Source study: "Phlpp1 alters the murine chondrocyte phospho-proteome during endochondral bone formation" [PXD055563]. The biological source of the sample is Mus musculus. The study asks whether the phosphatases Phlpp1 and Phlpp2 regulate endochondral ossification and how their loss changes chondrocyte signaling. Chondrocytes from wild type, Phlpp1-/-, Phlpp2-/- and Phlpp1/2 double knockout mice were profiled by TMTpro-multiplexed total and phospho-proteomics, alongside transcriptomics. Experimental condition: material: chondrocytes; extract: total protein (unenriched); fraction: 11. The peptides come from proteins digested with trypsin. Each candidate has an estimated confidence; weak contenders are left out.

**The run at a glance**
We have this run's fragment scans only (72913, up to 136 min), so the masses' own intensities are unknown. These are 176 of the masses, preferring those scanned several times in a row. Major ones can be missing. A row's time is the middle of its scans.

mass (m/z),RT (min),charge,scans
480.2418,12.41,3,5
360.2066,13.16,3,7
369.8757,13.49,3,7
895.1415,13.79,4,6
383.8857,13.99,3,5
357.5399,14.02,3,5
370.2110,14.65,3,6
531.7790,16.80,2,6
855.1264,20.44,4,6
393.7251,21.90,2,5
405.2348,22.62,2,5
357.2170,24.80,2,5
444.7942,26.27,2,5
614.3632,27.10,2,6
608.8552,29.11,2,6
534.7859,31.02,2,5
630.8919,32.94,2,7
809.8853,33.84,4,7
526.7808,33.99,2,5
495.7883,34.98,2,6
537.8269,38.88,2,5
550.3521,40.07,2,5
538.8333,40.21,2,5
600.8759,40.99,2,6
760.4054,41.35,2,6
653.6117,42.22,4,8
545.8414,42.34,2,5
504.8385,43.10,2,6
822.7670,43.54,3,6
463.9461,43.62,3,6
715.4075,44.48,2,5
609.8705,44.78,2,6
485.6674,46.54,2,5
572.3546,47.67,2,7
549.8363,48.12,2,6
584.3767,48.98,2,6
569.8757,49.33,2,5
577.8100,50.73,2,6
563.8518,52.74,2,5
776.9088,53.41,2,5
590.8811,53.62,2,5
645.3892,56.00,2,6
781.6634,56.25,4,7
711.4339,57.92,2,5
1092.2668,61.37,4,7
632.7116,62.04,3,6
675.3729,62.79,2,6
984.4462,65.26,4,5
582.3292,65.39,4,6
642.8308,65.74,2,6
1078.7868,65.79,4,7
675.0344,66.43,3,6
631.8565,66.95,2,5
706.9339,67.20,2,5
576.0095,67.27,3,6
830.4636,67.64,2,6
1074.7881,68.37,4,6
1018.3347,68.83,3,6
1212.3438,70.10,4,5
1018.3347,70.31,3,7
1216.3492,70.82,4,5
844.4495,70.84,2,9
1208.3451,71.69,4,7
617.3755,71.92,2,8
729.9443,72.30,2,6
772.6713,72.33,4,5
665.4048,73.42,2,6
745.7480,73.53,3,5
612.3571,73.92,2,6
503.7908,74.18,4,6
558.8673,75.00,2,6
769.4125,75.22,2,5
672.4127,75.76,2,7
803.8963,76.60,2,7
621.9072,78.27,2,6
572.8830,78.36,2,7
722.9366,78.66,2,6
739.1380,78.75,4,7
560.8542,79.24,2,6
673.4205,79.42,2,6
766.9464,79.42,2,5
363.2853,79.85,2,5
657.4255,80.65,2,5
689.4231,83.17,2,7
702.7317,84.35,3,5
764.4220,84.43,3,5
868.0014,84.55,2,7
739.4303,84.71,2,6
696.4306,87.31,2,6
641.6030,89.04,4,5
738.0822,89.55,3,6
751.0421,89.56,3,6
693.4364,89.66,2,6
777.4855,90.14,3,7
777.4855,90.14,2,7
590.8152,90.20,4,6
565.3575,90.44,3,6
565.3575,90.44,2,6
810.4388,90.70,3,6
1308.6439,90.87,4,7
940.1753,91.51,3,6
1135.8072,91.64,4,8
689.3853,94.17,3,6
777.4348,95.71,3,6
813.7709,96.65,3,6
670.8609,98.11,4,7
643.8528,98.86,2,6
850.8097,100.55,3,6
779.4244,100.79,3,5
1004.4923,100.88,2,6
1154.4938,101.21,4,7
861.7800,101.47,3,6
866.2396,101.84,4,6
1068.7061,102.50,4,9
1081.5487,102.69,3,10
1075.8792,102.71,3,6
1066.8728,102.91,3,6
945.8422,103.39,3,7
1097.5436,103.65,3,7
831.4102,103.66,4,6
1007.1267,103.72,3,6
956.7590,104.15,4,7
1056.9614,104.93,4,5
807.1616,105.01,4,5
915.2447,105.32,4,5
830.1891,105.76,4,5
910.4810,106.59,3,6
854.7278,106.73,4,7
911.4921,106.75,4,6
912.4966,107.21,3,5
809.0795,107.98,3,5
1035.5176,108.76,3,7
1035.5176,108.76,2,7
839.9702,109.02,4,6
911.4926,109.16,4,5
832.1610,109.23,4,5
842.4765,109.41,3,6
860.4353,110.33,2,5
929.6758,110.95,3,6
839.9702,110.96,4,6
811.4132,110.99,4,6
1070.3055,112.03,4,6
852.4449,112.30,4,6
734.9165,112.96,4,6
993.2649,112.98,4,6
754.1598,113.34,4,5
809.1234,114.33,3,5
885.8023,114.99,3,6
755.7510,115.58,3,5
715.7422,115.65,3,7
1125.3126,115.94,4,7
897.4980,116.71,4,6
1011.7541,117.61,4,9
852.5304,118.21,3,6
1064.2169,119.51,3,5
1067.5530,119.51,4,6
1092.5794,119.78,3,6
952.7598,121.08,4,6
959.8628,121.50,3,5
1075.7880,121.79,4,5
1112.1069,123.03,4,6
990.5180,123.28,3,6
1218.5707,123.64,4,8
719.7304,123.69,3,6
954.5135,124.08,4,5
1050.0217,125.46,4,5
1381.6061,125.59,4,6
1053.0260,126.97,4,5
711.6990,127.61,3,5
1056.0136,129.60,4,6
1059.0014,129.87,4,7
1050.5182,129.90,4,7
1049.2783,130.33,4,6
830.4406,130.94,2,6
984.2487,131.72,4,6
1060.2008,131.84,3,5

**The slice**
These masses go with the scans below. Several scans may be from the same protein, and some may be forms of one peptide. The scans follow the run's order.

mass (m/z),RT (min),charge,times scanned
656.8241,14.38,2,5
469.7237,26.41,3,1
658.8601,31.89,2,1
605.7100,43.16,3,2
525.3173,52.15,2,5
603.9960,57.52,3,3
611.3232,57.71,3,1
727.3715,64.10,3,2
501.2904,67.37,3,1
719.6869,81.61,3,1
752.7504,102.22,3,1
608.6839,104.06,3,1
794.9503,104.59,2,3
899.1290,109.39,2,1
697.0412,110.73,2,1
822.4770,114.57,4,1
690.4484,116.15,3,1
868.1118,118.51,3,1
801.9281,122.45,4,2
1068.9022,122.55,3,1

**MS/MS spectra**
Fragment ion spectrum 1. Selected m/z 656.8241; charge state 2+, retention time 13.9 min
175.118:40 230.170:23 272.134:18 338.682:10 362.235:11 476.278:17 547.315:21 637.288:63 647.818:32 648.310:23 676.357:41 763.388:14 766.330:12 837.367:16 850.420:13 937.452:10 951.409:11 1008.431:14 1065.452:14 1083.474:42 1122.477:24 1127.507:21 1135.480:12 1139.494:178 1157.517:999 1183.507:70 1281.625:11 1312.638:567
Fragment assignments: y1 at 175.118; y6 at 637.288; y7 at 766.330; y8 at 837.367; y9 at 951.409; b1 at 362.235; b2 at 476.278; b3 at 547.315; b4 at 676.357; b5 at 763.388; b6 at 850.420; b7 at 937.452; y2-NH3 at 272.134; precursor-H2O++ at 647.818; precursor-NH3++ at 648.310; precursor at 1312.638
Possible sequences:
1) [TMTpro]-GNAESSSSNR - highly likely, 90%
From: SPARC-related modular calcium-binding protein 2 (Smoc2, Q8CD91)

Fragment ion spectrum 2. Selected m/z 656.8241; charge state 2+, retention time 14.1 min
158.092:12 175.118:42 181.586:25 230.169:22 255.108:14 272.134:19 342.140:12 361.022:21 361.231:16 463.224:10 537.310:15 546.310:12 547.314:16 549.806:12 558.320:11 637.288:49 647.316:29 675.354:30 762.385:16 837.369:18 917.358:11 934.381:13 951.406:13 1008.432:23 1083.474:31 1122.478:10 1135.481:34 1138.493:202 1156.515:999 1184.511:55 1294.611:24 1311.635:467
Same precursor as scan 1 and at about the same time. Shared peaks include that scan's b3, y1, y6, y8 and y9.
Fragment assignments: y1 at 175.118; y4 at 463.224; y6 at 637.288; y8 at 837.369; y9 at 951.406; b3 at 547.314; y1-NH3 at 158.092; y2-NH3 at 272.134; y9-NH3 at 934.381
Possible sequences:
1) [TMTpro]-GNAESSSSNR - highly likely, 90%
From: SPARC-related modular calcium-binding protein 2 (Smoc2, Q8CD91)

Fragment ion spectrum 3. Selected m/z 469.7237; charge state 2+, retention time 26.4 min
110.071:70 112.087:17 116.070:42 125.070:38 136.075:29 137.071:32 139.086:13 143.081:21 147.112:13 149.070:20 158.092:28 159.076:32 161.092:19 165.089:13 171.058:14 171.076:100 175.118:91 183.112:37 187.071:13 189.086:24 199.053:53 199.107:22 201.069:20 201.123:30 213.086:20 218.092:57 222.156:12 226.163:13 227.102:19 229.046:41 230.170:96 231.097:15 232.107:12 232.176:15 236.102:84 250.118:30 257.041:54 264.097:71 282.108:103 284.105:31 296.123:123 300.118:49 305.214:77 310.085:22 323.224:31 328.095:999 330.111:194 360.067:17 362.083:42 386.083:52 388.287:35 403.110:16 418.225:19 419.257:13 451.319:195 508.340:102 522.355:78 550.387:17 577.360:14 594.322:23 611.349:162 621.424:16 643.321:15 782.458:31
Fragment assignments: none made
Possible sequences: no reliable match

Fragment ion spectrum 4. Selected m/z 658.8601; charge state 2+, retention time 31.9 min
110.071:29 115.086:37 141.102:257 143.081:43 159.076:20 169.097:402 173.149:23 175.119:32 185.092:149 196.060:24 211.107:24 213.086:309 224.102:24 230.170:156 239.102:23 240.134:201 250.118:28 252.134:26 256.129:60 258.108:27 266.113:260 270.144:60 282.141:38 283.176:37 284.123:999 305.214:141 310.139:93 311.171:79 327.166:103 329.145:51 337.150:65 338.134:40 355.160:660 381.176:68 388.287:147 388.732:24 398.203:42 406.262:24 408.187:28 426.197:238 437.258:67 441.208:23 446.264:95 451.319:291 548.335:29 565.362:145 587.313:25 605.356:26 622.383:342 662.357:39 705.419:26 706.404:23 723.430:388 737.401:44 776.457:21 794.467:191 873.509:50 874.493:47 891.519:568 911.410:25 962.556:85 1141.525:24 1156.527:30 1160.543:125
Fragment assignments: y1 at 451.319; y2 at 565.362; y3 at 622.383; y4 at 723.430; y5 at 794.467; y6 at 891.519; y6++ at 446.264; y7 at 962.556; b2 at 213.086; b3 at 284.123; b4 at 355.160; b5 at 426.197; y2-NH3 at 548.335; y3-NH3 at 605.356; y4-H2O at 705.419; y4-NH3 at 706.404; y5-H2O at 776.457; y5-H2O++ at 388.732; y6-H2O at 873.509; y6-NH3 at 874.493; y6-H2O++ at 437.258; b3-H2O at 266.113; b4-H2O at 337.150; b5-H2O at 408.187; a2 at 185.092; a3 at 256.129; a4 at 327.166; a5 at 398.203; internal AA-CO at 115.086; internal PA-CO at 141.102; internal AA at 143.081; internal TG at 159.076; internal PA at 169.097; internal PAA at 240.134; internal PAT-H2O at 252.134; internal PAT at 270.144; internal PAAA at 311.171; internal PATGN at 441.208; tag ion at 305.214
Possible sequences:
1) DPAAAPATGNK[TMTpro] - almost certain, 99%
From: 2-oxoglutarate dehydrogenase complex component E1 (Ogdh, Q60597)

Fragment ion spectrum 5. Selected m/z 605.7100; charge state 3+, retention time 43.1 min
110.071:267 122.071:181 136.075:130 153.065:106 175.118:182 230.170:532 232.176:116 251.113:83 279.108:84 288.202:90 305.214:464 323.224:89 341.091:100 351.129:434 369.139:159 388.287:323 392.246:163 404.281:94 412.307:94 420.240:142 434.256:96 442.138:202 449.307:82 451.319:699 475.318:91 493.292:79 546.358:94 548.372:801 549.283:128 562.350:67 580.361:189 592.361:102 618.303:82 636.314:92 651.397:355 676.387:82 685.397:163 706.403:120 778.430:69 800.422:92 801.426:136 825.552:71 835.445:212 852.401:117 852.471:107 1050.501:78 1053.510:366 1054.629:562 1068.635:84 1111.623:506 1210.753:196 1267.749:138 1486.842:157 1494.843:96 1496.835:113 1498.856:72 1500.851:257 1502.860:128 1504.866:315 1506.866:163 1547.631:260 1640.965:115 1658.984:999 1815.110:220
Fragment assignments: y1 at 451.319; y2 at 548.372; b1 at 392.246; b2 at 493.292; b3 at 592.361; b4 at 706.403; b5 at 835.445; b6 at 1267.749; y4-H2O++ at 546.358; precursor at 1815.110; tag ion at 305.214
Possible sequences:
1) [TMTpro]-STVNEK[TMTpro]PK[TMTpro] - almost certain, 99%
From: Nipped-B-like protein (Nipbl, Q6KCD5)

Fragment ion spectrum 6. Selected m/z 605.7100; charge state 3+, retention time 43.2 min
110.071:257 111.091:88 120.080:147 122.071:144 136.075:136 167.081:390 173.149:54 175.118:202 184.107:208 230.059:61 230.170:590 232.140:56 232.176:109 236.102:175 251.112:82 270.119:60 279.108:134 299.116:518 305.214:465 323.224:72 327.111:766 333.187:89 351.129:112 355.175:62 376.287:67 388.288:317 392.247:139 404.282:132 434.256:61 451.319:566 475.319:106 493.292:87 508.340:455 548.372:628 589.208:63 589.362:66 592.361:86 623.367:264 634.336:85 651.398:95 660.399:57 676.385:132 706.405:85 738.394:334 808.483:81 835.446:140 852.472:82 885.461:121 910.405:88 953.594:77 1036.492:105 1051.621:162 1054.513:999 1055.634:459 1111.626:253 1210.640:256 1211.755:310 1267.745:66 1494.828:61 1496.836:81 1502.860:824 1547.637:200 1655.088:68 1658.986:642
Same precursor as scan 5 and at about the same time. Shared peaks include that scan's b1, b2, b3, b4, b5, b6, y1 and y2.
Fragment assignments: y1 at 451.319; y2 at 548.372; b1 at 392.247; b2 at 493.292; b3 at 592.361; b4 at 706.405; b5 at 835.446; b6 at 1267.745; tag ion at 305.214
Possible sequences:
1) [TMTpro]-STVNEK[TMTpro]PK[TMTpro] - highly likely, 90%
From: Nipped-B-like protein (Nipbl, Q6KCD5)

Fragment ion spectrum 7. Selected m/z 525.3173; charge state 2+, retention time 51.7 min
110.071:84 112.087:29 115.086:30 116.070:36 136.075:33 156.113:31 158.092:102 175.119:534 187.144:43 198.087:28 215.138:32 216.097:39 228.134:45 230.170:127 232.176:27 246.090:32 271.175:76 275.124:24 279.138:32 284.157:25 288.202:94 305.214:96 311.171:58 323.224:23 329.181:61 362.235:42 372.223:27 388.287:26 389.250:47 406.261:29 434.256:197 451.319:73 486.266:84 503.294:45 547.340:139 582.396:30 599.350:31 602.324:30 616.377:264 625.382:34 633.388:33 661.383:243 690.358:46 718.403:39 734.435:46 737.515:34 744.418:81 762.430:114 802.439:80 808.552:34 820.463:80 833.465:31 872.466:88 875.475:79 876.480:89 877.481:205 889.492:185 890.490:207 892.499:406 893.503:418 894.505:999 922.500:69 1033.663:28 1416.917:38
Fragment assignments: y1 at 175.119; y2 at 288.202; y3 at 389.250; y5 at 503.294; y6 at 616.377; b1 at 434.256; b2 at 547.340; b4 at 661.383; b5 at 762.430; y1-NH3 at 158.092; y2-NH3 at 271.175; y3-NH3 at 372.223; y5-NH3 at 486.266; y6-NH3 at 599.350; b5-H2O at 744.418; a1 at 406.261; a4 at 633.388; a5 at 734.435; internal GGT-H2O at 198.087; internal GGT at 216.097; internal LGG at 228.134; internal LGGT at 329.181; imm. R-NH3 at 112.087; tag ion at 305.214
Possible sequences:
1) [TMTpro]-ELGGTLR - less likely, 30%

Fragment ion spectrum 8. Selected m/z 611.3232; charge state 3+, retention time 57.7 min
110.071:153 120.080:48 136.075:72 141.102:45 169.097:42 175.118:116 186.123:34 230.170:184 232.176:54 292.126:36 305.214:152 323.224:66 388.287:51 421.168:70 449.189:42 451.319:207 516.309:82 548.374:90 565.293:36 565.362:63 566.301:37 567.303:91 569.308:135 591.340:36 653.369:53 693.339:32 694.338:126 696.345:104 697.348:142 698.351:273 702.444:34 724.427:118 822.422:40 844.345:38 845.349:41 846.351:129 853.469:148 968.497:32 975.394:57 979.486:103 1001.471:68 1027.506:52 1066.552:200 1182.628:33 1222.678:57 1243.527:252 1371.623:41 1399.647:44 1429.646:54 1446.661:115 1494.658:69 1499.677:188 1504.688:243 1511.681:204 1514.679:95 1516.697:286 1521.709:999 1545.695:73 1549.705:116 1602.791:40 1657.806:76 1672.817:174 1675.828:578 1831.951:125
Fragment assignments: y1 at 451.319; y2 at 548.374; y4 at 702.444; y5 at 853.469; y6 at 968.497; y8 at 1182.628; b6 at 979.486; precursor at 1831.951; tag ion at 305.214
Possible sequences:
1) [TMTpro]-SEETLDEGPPK[TMTpro] + a sodium ion in place of a proton (+21.982 Da) (site open) - about even, 40%
From: Peptidyl-prolyl cis-trans isomerase FKBP3 (Fkbp3, Q62446), if the peptide is right

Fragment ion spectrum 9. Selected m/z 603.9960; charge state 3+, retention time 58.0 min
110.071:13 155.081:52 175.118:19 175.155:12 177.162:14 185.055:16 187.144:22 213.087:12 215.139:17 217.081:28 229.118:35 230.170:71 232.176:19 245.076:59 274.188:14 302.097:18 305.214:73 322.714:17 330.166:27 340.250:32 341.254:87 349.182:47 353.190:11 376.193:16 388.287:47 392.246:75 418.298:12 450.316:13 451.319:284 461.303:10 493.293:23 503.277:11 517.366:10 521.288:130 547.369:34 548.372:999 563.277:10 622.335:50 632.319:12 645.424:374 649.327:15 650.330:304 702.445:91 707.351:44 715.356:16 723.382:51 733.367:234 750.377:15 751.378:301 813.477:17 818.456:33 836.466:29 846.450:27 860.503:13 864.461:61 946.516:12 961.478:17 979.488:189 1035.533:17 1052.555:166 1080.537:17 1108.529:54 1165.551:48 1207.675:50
Fragment assignments: y1 at 451.319; y2 at 548.372; y3 at 645.424; y4 at 702.445; y6 at 946.516; b1 at 392.246; b2 at 521.288; b3 at 650.330; b4 at 751.378; b5 at 864.461; b6 at 979.488; b7 at 1108.529; b8 at 1165.551; y5-H2O at 813.477; b2-H2O at 503.277; b3-H2O at 632.319; b4-H2O at 733.367; b5-H2O at 846.450; b6-H2O at 961.478; a2 at 493.293; a3 at 622.335; a4 at 723.382; a5 at 836.466; a7 at 1080.537; internal GP at 155.081; internal TL-CO at 187.144; internal TL at 215.139; internal DE-CO at 217.081; internal LD at 229.118; internal DE at 245.076; internal DEG at 302.097; internal TLD at 330.166; tag ion at 305.214
Possible sequences:
1) [TMTpro]-SEETLDEGPPK[TMTpro] - almost certain, 99%
From: Peptidyl-prolyl cis-trans isomerase FKBP3 (Fkbp3, Q62446)

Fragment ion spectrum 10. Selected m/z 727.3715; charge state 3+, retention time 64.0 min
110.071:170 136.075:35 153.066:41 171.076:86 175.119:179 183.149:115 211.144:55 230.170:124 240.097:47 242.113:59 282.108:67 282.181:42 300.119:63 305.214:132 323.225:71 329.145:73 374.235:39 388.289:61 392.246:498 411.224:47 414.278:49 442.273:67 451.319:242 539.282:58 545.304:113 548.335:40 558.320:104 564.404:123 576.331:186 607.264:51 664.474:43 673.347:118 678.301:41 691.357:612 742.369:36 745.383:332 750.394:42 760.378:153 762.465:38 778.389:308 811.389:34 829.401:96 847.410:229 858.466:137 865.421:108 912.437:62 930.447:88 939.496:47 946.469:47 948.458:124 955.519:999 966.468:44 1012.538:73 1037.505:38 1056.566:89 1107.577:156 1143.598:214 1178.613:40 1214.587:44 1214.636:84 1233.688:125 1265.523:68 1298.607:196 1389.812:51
Fragment assignments: y1 at 175.119; y4 at 545.304; y6 at 745.383; y7 at 858.466; y8 at 955.519; y9 at 1056.566; y10 at 1143.598; y11 at 1214.636; b1 at 392.246; b3 at 576.331; b4 at 691.357; b5 at 778.389; b6 at 865.421; b7 at 966.468; b8 at 1037.505; b3-H2O at 558.320; b4-H2O at 673.347; b5-H2O at 760.378; b6-H2O at 847.410; b7-H2O at 948.458; a3 at 548.335; a5 at 750.394; internal PI-CO at 183.149; internal PI at 211.144; internal PSD-H2O at 282.108; internal PIA at 282.181; internal PSD at 300.119; internal AEQ at 329.145; internal PIAE at 411.224; internal PIAEQ at 539.282; tag ion at 305.214
Possible sequences:
1) [TMTpro]-SPSDSSTASTPIAEQIER - almost certain, 99%
From: Drebrin (Dbn1, Q9QXS6)

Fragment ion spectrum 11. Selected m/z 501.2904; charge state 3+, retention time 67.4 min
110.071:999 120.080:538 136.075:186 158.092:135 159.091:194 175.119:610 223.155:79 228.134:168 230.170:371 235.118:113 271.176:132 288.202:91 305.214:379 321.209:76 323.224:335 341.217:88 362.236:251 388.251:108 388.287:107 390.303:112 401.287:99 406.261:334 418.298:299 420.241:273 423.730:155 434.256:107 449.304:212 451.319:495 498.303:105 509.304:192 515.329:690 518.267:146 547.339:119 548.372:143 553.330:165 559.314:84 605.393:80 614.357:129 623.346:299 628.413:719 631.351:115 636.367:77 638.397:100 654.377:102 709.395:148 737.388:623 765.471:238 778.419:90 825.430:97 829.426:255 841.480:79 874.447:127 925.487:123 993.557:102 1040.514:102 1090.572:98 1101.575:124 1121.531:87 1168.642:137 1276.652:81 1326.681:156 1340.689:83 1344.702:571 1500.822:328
Fragment assignments: y1 at 175.119; y2 at 288.202; y3 at 401.287; y4 at 515.329; y5 at 628.413; y6 at 765.471; y8 at 993.557; b1 at 362.236; b2 at 509.304; b3 at 623.346; b4 at 737.388; b5 at 874.447; b7 at 1101.575; y1-NH3 at 158.092; y2-NH3 at 271.176; y4-NH3 at 498.303; a4 at 709.395; internal IN at 228.134; internal INL at 341.217; imm. H at 110.071; imm. F at 120.080; tag ion at 305.214
Possible sequences:
1) [TMTpro]-GFNNHINLIR - almost certain, 99%
From: Tetratricopeptide repeat domain 13 (Ttc13, A0A1L1SSC7)
Probable co-eluting peptide: [TMTpro]-RDFFLANASR, 3+, precursor 500.95. Ions: y5 at 518.267; y6 at 631.351; y7 at 778.419; y8 at 925.487; y9 at 1040.514; b7 at 1168.642

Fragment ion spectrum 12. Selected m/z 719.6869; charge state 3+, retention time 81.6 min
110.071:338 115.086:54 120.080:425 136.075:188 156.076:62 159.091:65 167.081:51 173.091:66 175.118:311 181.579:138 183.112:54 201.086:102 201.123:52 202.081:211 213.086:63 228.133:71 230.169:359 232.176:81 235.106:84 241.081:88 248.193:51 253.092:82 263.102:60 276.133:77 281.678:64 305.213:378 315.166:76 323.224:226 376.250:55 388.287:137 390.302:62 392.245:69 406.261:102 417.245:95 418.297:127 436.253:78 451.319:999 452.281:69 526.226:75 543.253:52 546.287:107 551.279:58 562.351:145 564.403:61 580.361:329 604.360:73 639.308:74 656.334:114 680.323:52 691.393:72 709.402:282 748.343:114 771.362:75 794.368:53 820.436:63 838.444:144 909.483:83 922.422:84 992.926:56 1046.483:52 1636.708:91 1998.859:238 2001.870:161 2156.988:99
Fragment assignments: y1 at 451.319; y2 at 580.361; y3 at 709.402; y4 at 838.444; y5 at 909.483; b2 at 202.081; b3 at 315.166; b5 at 543.253; b6 at 656.334; b7 at 771.362; b9 at 1046.483; y2-H2O at 562.351; y2-H2O++ at 281.678; y3-H2O at 691.393; y4-H2O at 820.436; b5-NH3 at 526.226; b6-NH3 at 639.308; imm. F at 120.080; tag ion at 305.213
Possible sequences:
1) SNLNNIDFQMAAEEEK[TMTpro] - almost certain, 99%
From: Adenylosuccinate lyase (Adsl, P54822)

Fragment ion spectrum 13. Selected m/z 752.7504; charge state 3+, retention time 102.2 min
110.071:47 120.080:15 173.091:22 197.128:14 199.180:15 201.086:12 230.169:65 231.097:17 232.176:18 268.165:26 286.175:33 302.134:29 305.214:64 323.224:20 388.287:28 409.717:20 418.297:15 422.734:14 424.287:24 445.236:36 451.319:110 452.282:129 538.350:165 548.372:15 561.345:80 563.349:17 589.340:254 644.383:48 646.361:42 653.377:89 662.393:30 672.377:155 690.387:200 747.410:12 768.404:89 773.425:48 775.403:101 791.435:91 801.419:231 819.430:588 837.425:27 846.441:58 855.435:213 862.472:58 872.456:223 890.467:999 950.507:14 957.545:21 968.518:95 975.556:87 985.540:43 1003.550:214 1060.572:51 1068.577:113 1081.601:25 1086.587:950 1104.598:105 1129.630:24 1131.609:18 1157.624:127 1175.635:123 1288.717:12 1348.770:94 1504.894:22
Fragment assignments: y1 at 451.319; y2 at 538.350; y3 at 653.377; y4 at 768.404; y5 at 855.435; y6 at 968.518; y7 at 1081.601; b1 at 452.282; b2 at 589.340; b3 at 690.387; b4 at 819.430; b5 at 890.467; b6 at 1003.550; b7 at 1104.598; b8 at 1175.635; b9 at 1288.717; y5-H2O at 837.425; y6-H2O at 950.507; y10-H2O at 1348.770; b3-H2O at 672.377; b4-H2O at 801.419; b5-H2O at 872.456; b6-H2O at 985.540; b7-H2O at 1086.587; b8-H2O at 1157.624; a1 at 424.287; a2 at 561.345; a3 at 662.393; a4 at 791.435; a5 at 862.472; a6 at 975.556; internal TA at 173.091; internal EA at 201.086; internal TE at 231.097; internal ALT-H2O at 268.165; internal ALT at 286.175; internal TEA at 302.134; imm. H at 110.071; imm. F at 120.080; tag ion at 305.214
Possible sequences:
1) [TMTpro]-FHTEALTALLSDDSK[TMTpro] - almost certain, 99%
From: Eukaryotic peptide chain release factor subunit 1 (Etf1, Q8BWY3)

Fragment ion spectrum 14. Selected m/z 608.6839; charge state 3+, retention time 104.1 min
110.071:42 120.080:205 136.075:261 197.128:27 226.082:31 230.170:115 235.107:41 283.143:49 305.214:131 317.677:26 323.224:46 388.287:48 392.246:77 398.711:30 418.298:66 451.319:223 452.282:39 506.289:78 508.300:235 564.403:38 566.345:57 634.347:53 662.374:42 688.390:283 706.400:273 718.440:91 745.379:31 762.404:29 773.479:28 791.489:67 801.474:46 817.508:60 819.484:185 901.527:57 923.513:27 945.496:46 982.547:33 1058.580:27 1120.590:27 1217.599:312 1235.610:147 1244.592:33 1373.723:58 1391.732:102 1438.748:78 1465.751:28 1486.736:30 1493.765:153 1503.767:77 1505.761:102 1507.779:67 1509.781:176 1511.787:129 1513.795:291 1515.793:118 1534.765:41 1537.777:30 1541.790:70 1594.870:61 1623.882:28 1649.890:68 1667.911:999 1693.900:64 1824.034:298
Fragment assignments: y1 at 451.319; y2 at 566.345; b1 at 452.282; b6 at 945.496; b7 at 1058.580; b10 at 1373.723; precursor at 1824.034; imm. F at 120.080; tag ion at 305.214
Possible sequences:
1) [TMTpro]-FGATLEIVTDK[TMTpro] with a sodium ion in place of a proton (+21.982 Da) (unlocalised) - about even, 40%
From: Eukaryotic peptide chain release factor subunit 1 (Etf1, Q8BWY3), if the peptide is right

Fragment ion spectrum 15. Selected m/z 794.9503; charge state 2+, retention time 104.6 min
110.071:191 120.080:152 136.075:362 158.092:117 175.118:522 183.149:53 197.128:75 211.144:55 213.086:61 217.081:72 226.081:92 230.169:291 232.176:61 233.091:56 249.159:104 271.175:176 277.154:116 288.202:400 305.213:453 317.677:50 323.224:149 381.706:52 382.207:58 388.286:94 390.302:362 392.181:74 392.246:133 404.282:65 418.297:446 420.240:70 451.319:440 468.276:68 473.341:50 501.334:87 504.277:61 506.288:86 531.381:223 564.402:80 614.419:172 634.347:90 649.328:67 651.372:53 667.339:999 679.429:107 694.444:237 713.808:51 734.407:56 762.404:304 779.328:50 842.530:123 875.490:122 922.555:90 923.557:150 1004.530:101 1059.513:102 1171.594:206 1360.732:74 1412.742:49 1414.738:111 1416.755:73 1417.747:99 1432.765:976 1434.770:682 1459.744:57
Fragment assignments: y1 at 175.118; y2 at 288.202; y4 at 504.277; y5 at 667.339; y9 at 1171.594; b1 at 418.297; b2 at 531.381; b3 at 694.444; b5 at 922.555; y1-NH3 at 158.092; y2-NH3 at 271.175; y5-H2O at 649.328; a1 at 390.302; internal YLD at 392.181; imm. Y at 136.075; tag ion at 305.213
Possible sequences:
1) [TMTpro]-ILYLDYSEIR - almost certain, 99%
From: Extended synaptotagmin-1 (Esyt1, Q3U7R1)
Probable co-eluting peptide: [TMTpro]-SNQQLENDLNLMDIK[TMTpro], 3+, precursor 795.10. Ions: y1 at 451.319; b2 at 506.288; y2 at 564.402; b3 at 634.347; y3 at 679.429; b4 at 762.404; b5 at 875.490; y5 at 923.557; b6 at 1004.530

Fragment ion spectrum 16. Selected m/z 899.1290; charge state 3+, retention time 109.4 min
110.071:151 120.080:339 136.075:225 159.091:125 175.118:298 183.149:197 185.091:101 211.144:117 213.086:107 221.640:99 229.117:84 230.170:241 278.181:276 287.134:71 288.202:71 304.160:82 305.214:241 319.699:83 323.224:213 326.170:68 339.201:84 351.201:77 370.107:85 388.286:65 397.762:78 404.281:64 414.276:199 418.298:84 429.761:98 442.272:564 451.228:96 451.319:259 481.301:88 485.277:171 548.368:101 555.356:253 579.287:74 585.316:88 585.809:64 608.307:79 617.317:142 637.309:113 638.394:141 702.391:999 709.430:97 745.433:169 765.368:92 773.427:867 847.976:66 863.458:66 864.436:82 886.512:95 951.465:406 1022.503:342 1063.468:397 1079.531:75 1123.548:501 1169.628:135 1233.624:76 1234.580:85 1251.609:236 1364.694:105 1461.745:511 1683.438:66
Fragment assignments: y1 at 175.118; y2 at 304.160; y3 at 451.228; y4 at 637.309; y5 at 765.368; y6 at 864.436; y7 at 951.465; y8 at 1022.503; y9 at 1123.548; y10 at 1251.609; y11 at 1364.694; y12 at 1461.745; b1 at 442.272; b1++ at 221.640; b2 at 555.356; b2++ at 278.181; b3 at 702.391; b4 at 773.427; b5 at 886.512; b8 at 1233.624; b8++ at 617.317; y2-NH3 at 287.134; y10-NH3 at 1234.580; b3-CH4SO at 638.394; b4-CH4SO at 709.430; b6-H2O++ at 485.277; b8-CH4SO at 1169.628; b8-H2O++ at 608.307; b13-H2O++ at 863.458; a1 at 414.276; a4 at 745.433; internal PL-CO at 183.149; internal DP-CO at 185.091; internal PL at 211.144; internal DP at 213.086; internal DPL at 326.170; internal PLQ at 339.201; imm. H at 110.071; imm. F at 120.080; imm. W at 159.091; tag ion at 305.214
Possible sequences:
1) [TMTpro]-HLM[Oxidation]ALTMDPLQTASVQWFER isolated at M+1 - almost certain, 99%
From: Adenylosuccinate lyase (Adsl, P54822)

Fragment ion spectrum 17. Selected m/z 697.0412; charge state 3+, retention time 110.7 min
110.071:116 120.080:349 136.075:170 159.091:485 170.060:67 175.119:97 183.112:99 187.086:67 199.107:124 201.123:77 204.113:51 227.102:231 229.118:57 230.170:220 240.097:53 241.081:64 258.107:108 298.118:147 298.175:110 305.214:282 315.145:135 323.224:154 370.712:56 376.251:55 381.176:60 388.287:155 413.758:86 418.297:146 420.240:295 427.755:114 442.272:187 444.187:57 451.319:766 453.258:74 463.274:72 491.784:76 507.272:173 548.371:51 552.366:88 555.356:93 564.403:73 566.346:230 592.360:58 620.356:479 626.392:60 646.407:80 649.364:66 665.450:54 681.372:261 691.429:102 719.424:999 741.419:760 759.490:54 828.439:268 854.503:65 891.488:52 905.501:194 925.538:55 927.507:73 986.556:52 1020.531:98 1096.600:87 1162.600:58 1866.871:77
Fragment assignments: y1 at 451.319; y2 at 566.346; y3 at 681.372; y4 at 828.439; y5 at 927.507; b1 at 420.240; b2 at 507.272; b3 at 620.356; b4 at 719.424; b5 at 905.501; b7 at 1162.600; a3 at 592.360; a4 at 691.429; internal SI-H2O at 183.112; internal SI at 201.123; internal EV at 229.118; internal QE-H2O at 240.097; internal QE at 258.107; internal WQ at 315.145; internal WQE at 444.187; imm. F at 120.080; imm. W at 159.091; tag ion at 305.214
Possible sequences:
1) [TMTpro]-N[Deamidated]SIVWQEVFDDK[TMTpro] - almost certain, 99%
From: Beta-hexosaminidase subunit beta (Hexb, P20060)

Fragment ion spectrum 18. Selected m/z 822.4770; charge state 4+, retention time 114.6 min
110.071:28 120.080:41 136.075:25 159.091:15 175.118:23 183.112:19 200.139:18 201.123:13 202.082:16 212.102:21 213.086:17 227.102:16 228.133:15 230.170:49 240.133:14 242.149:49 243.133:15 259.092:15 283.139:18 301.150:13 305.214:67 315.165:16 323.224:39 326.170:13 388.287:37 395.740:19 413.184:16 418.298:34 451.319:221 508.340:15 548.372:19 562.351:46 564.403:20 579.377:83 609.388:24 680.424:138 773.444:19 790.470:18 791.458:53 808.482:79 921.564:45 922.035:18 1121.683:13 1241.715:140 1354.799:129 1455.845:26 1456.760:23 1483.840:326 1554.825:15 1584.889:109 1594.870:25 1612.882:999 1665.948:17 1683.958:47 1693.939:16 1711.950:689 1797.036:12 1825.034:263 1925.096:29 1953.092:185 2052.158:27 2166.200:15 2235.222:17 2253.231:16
Fragment assignments: y1 at 451.319; y2 at 579.377; y3 at 680.424; y4 at 808.482; y5 at 921.564; y7 at 1121.683; b1 at 418.298; b9 at 1241.715; b10 at 1354.799; b11 at 1483.840; b12 at 1612.882; b13 at 1711.950; b14 at 1825.034; b15 at 1953.092; b16 at 2052.158; b17 at 2166.200; b18 at 2253.231; y2-NH3 at 562.351; y4-H2O at 790.470; y4-NH3 at 791.458; y4-H2O++ at 395.740; b12-H2O at 1594.870; b13-H2O at 1693.939; b18-H2O at 2235.222; a11 at 1455.845; a12 at 1584.889; a13 at 1683.958; a14 at 1797.036; a15 at 1925.096; internal SL-H2O at 183.112; internal QV-CO at 200.139; internal SL at 201.123; internal NS at 202.082; internal QV at 228.133; internal LQ at 242.149; internal EL at 243.133; internal EE at 259.092; internal VNS-H2O at 283.139; internal VNS at 301.150; internal NSL at 315.165; tag ion at 305.214
Possible sequences:
1) [TMTpro]-LTPRPTAAELEEVLQVNSLIQTQK[TMTpro] - almost certain, 99%
From: Extended synaptotagmin-1 (Esyt1, Q3U7R1)

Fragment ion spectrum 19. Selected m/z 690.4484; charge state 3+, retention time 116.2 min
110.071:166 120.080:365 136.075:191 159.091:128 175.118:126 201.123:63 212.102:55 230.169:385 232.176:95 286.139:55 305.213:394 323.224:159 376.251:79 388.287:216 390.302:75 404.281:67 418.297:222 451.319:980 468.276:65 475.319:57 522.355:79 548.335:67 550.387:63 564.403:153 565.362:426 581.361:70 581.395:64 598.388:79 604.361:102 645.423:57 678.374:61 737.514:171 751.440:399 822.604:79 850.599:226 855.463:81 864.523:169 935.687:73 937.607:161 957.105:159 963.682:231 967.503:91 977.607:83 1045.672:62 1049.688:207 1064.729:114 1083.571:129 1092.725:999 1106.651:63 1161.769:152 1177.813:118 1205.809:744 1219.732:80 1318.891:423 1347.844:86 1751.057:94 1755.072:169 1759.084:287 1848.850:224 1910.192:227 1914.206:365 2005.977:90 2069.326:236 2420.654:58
Fragment assignments: y1 at 451.319; y2 at 565.362; y3 at 751.440; y4 at 864.523; y5 at 977.607; y6 at 1106.651; y7 at 1219.732; b1 at 737.514; b2 at 850.599; b3 at 963.682; b4 at 1092.725; b5 at 1205.809; b6 at 1318.891; y2-NH3 at 548.335; a2 at 822.604; a3 at 935.687; a4 at 1064.729; a5 at 1177.813; precursor at 2069.326; imm. W at 159.091; tag ion at 305.213
Possible sequences:
1) [TMTpro]-K[TMTpro]LLELLWNK[TMTpro] - almost certain, 99%
From: COP9 signalosome complex subunit 5 (Cops5, O35864)

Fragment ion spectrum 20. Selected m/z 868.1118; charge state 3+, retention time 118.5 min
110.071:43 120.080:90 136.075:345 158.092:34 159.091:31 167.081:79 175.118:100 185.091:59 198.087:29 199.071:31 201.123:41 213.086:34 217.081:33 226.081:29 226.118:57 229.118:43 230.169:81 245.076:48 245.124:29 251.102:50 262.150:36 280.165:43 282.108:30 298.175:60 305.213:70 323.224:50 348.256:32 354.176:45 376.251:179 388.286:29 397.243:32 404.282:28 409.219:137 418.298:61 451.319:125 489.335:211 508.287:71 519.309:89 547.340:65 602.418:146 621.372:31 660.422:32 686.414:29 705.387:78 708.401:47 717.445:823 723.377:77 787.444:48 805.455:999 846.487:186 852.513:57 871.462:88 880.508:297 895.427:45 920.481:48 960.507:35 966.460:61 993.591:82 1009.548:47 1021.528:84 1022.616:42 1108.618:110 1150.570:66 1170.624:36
Fragment assignments: y1 at 175.118; y2 at 262.150; y3 at 409.219; y4 at 508.287; y5 at 621.372; y6 at 708.401; y7 at 805.455; y8 at 920.481; y9 at 1021.528; y10 at 1150.570; b1 at 376.251; b2 at 489.335; b3 at 602.418; b4 at 717.445; b5 at 880.508; b6 at 993.591; b7 at 1108.618; y1-NH3 at 158.092; y2-NH3 at 245.124; y7-H2O at 787.444; a1 at 348.256; a5 at 852.513; internal PS-H2O at 167.081; internal PS at 185.091; internal TD-H2O at 199.071; internal SL at 201.123; internal DP at 213.086; internal TD at 217.081; internal LD at 229.118; internal DE at 245.076; internal PSL-H2O at 280.165; internal PSL at 298.175; internal PSLV at 397.243; imm. F at 120.080; imm. Y at 136.075; tag ion at 305.213
Possible sequences:
1) [TMTpro]-ALLDYLDENTETDPSLVFSR - almost certain, 99%
From: Nipped-B-like protein (Nipbl, Q6KCD5)

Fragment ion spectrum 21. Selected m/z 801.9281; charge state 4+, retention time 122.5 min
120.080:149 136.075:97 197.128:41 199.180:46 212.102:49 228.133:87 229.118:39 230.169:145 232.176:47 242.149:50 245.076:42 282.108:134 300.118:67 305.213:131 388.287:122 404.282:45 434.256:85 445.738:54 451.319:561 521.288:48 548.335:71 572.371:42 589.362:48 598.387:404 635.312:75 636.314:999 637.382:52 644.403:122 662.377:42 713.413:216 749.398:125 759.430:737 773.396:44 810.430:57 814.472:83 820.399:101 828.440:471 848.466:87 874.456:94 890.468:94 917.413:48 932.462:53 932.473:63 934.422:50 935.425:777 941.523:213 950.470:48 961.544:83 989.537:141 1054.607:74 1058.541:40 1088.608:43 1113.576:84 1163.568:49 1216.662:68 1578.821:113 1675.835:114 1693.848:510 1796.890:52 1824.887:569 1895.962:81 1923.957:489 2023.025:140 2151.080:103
Fragment assignments: y1 at 451.319; y2 at 598.387; y3 at 713.413; y4 at 828.440; y5 at 941.523; y6 at 1054.607; b1 at 434.256; b2 at 521.288; b3 at 636.314; b5 at 820.399; b6 at 935.425; b9 at 1578.821; b10 at 1693.848; b11 at 1824.887; b12 at 1923.957; b13 at 2023.025; b14 at 2151.080; y4-H2O at 810.430; b6-H2O at 917.413; b10-H2O at 1675.835; a11 at 1796.890; a12 at 1895.962; internal PN at 212.102; internal VQ at 228.133; internal ID at 229.118; internal QL at 242.149; internal SDP-H2O at 282.108; internal SDP at 300.118; internal K[TMTpro]D at 548.335; internal PNK[TMTpro] at 644.403; internal NK[TMTpro]D at 662.377; internal DPNK[TMTpro] at 759.430; internal PNK[TMTpro]DM at 890.468; internal PNK[TMTpro]DMV at 989.537; imm. F at 120.080; tag ion at 305.213
Possible sequences:
1) [TMTpro]-ESDPSDPNK[TMTpro]DMVVQLIDDFK[TMTpro] - almost certain, 99%
From: SRSF protein kinase 2 (Srpk2, O54781)

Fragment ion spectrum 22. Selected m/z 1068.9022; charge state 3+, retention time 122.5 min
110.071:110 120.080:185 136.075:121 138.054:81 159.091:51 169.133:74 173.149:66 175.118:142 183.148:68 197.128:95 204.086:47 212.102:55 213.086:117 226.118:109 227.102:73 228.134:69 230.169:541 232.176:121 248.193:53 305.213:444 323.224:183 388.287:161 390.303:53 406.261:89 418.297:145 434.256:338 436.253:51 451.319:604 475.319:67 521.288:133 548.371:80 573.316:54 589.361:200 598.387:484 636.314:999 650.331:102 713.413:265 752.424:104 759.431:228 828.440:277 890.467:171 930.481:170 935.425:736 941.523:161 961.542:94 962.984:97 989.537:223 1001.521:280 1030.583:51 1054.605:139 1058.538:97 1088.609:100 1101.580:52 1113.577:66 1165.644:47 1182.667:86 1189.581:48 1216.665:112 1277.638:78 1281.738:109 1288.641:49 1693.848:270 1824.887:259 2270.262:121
The same neutral mass as scan 21, at another charge and at about the same time. Recurring here: that scan's b10, b11, y1, y2, y3, y4, y5 and y6.
Fragment assignments: y1 at 451.319; y2 at 598.387; y3 at 713.413; y4 at 828.440; y5 at 941.523; y6 at 1054.605; y7 at 1182.667; y8 at 1281.738; y14 at 2270.262; b1 at 434.256; b2 at 521.288; b3 at 636.314; b6 at 935.425; b10 at 1693.848; b11 at 1824.887; y7-NH3 at 1165.644; a1 at 406.261; internal PN at 212.102; internal DP at 213.086; internal VQ at 228.134; internal DPNK[TMTpro] at 759.431; internal PNK[TMTpro]DM at 890.467; internal PNK[TMTpro]DMV at 989.537; imm. F at 120.080; tag ion at 305.213
Possible sequences:
1) [TMTpro]-ESDPSDPNK[TMTpro]DMVVQLIDDFK[TMTpro] - almost certain, 99%
From: SRSF protein kinase 2 (Srpk2, O54781)

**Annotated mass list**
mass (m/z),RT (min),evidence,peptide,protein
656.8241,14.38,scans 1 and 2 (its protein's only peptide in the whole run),[TMTpro]-GNAESSSSNR,Smoc2 (rests on one peptide)
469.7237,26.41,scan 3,not assigned,-
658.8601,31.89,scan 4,DPAAAPATGNK[TMTpro],Ogdh
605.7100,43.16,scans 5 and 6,[TMTpro]-STVNEK[TMTpro]PK[TMTpro],Nipbl
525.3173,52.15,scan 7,[TMTpro]-ELGGTLR (only a guess),-
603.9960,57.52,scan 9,[TMTpro]-SEETLDEGPPK[TMTpro],Fkbp3
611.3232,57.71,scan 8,"[TMTpro]-SEETLDEGPPK[TMTpro], carrying a sodium ion in place of a proton (+21.982 Da) at an undetermined site (only a guess)","Fkbp3, if the peptide is right"
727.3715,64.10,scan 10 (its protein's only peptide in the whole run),[TMTpro]-SPSDSSTASTPIAEQIER,Dbn1 (rests on one peptide)
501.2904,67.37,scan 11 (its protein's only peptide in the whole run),[TMTpro]-GFNNHINLIR,Ttc13 (rests on one peptide)
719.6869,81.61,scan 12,SNLNNIDFQMAAEEEK[TMTpro],Adsl
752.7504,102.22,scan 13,[TMTpro]-FHTEALTALLSDDSK[TMTpro],Etf1
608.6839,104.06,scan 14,[TMTpro]-FGATLEIVTDK[TMTpro] + a sodium ion in place of a proton (+21.982 Da) (site open) (only a guess),"Etf1, if the peptide is right"
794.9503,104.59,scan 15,[TMTpro]-ILYLDYSEIR,Esyt1
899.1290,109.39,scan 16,[TMTpro]-HLM[Oxidation]ALTMDPLQTASVQWFER isolated at M+1,Adsl
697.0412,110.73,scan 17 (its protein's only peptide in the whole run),[TMTpro]-N[Deamidated]SIVWQEVFDDK[TMTpro],Hexb (rests on one peptide)
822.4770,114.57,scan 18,[TMTpro]-LTPRPTAAELEEVLQVNSLIQTQK[TMTpro],Esyt1
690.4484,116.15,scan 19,[TMTpro]-K[TMTpro]LLELLWNK[TMTpro],Cops5
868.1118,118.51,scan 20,[TMTpro]-ALLDYLDENTETDPSLVFSR,Nipbl
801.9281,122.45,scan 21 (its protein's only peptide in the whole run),[TMTpro]-ESDPSDPNK[TMTpro]DMVVQLIDDFK[TMTpro],Srpk2 (rests on one peptide)
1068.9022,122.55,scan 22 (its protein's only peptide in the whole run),[TMTpro]-ESDPSDPNK[TMTpro]DMVVQLIDDFK[TMTpro],Srpk2 (rests on one peptide)

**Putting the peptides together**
- Scans 5, 6 and 20: 2 peptides of Nipped-B-like protein (Nipbl, Q6KCD5). These scans cover residues 1071-1078 and 1648-1667 of its 2798 residues.
- Scans 12 and 16: 2 peptides of Adenylosuccinate lyase (Adsl, P54822). These scans cover residues 67-82 and 310-329 of its 484 residues.
- Scans 15 and 18: 2 peptides of Extended synaptotagmin-1 (Esyt1, Q3U7R1). These scans cover residues 585-594 and 755-778 of its 1092 residues.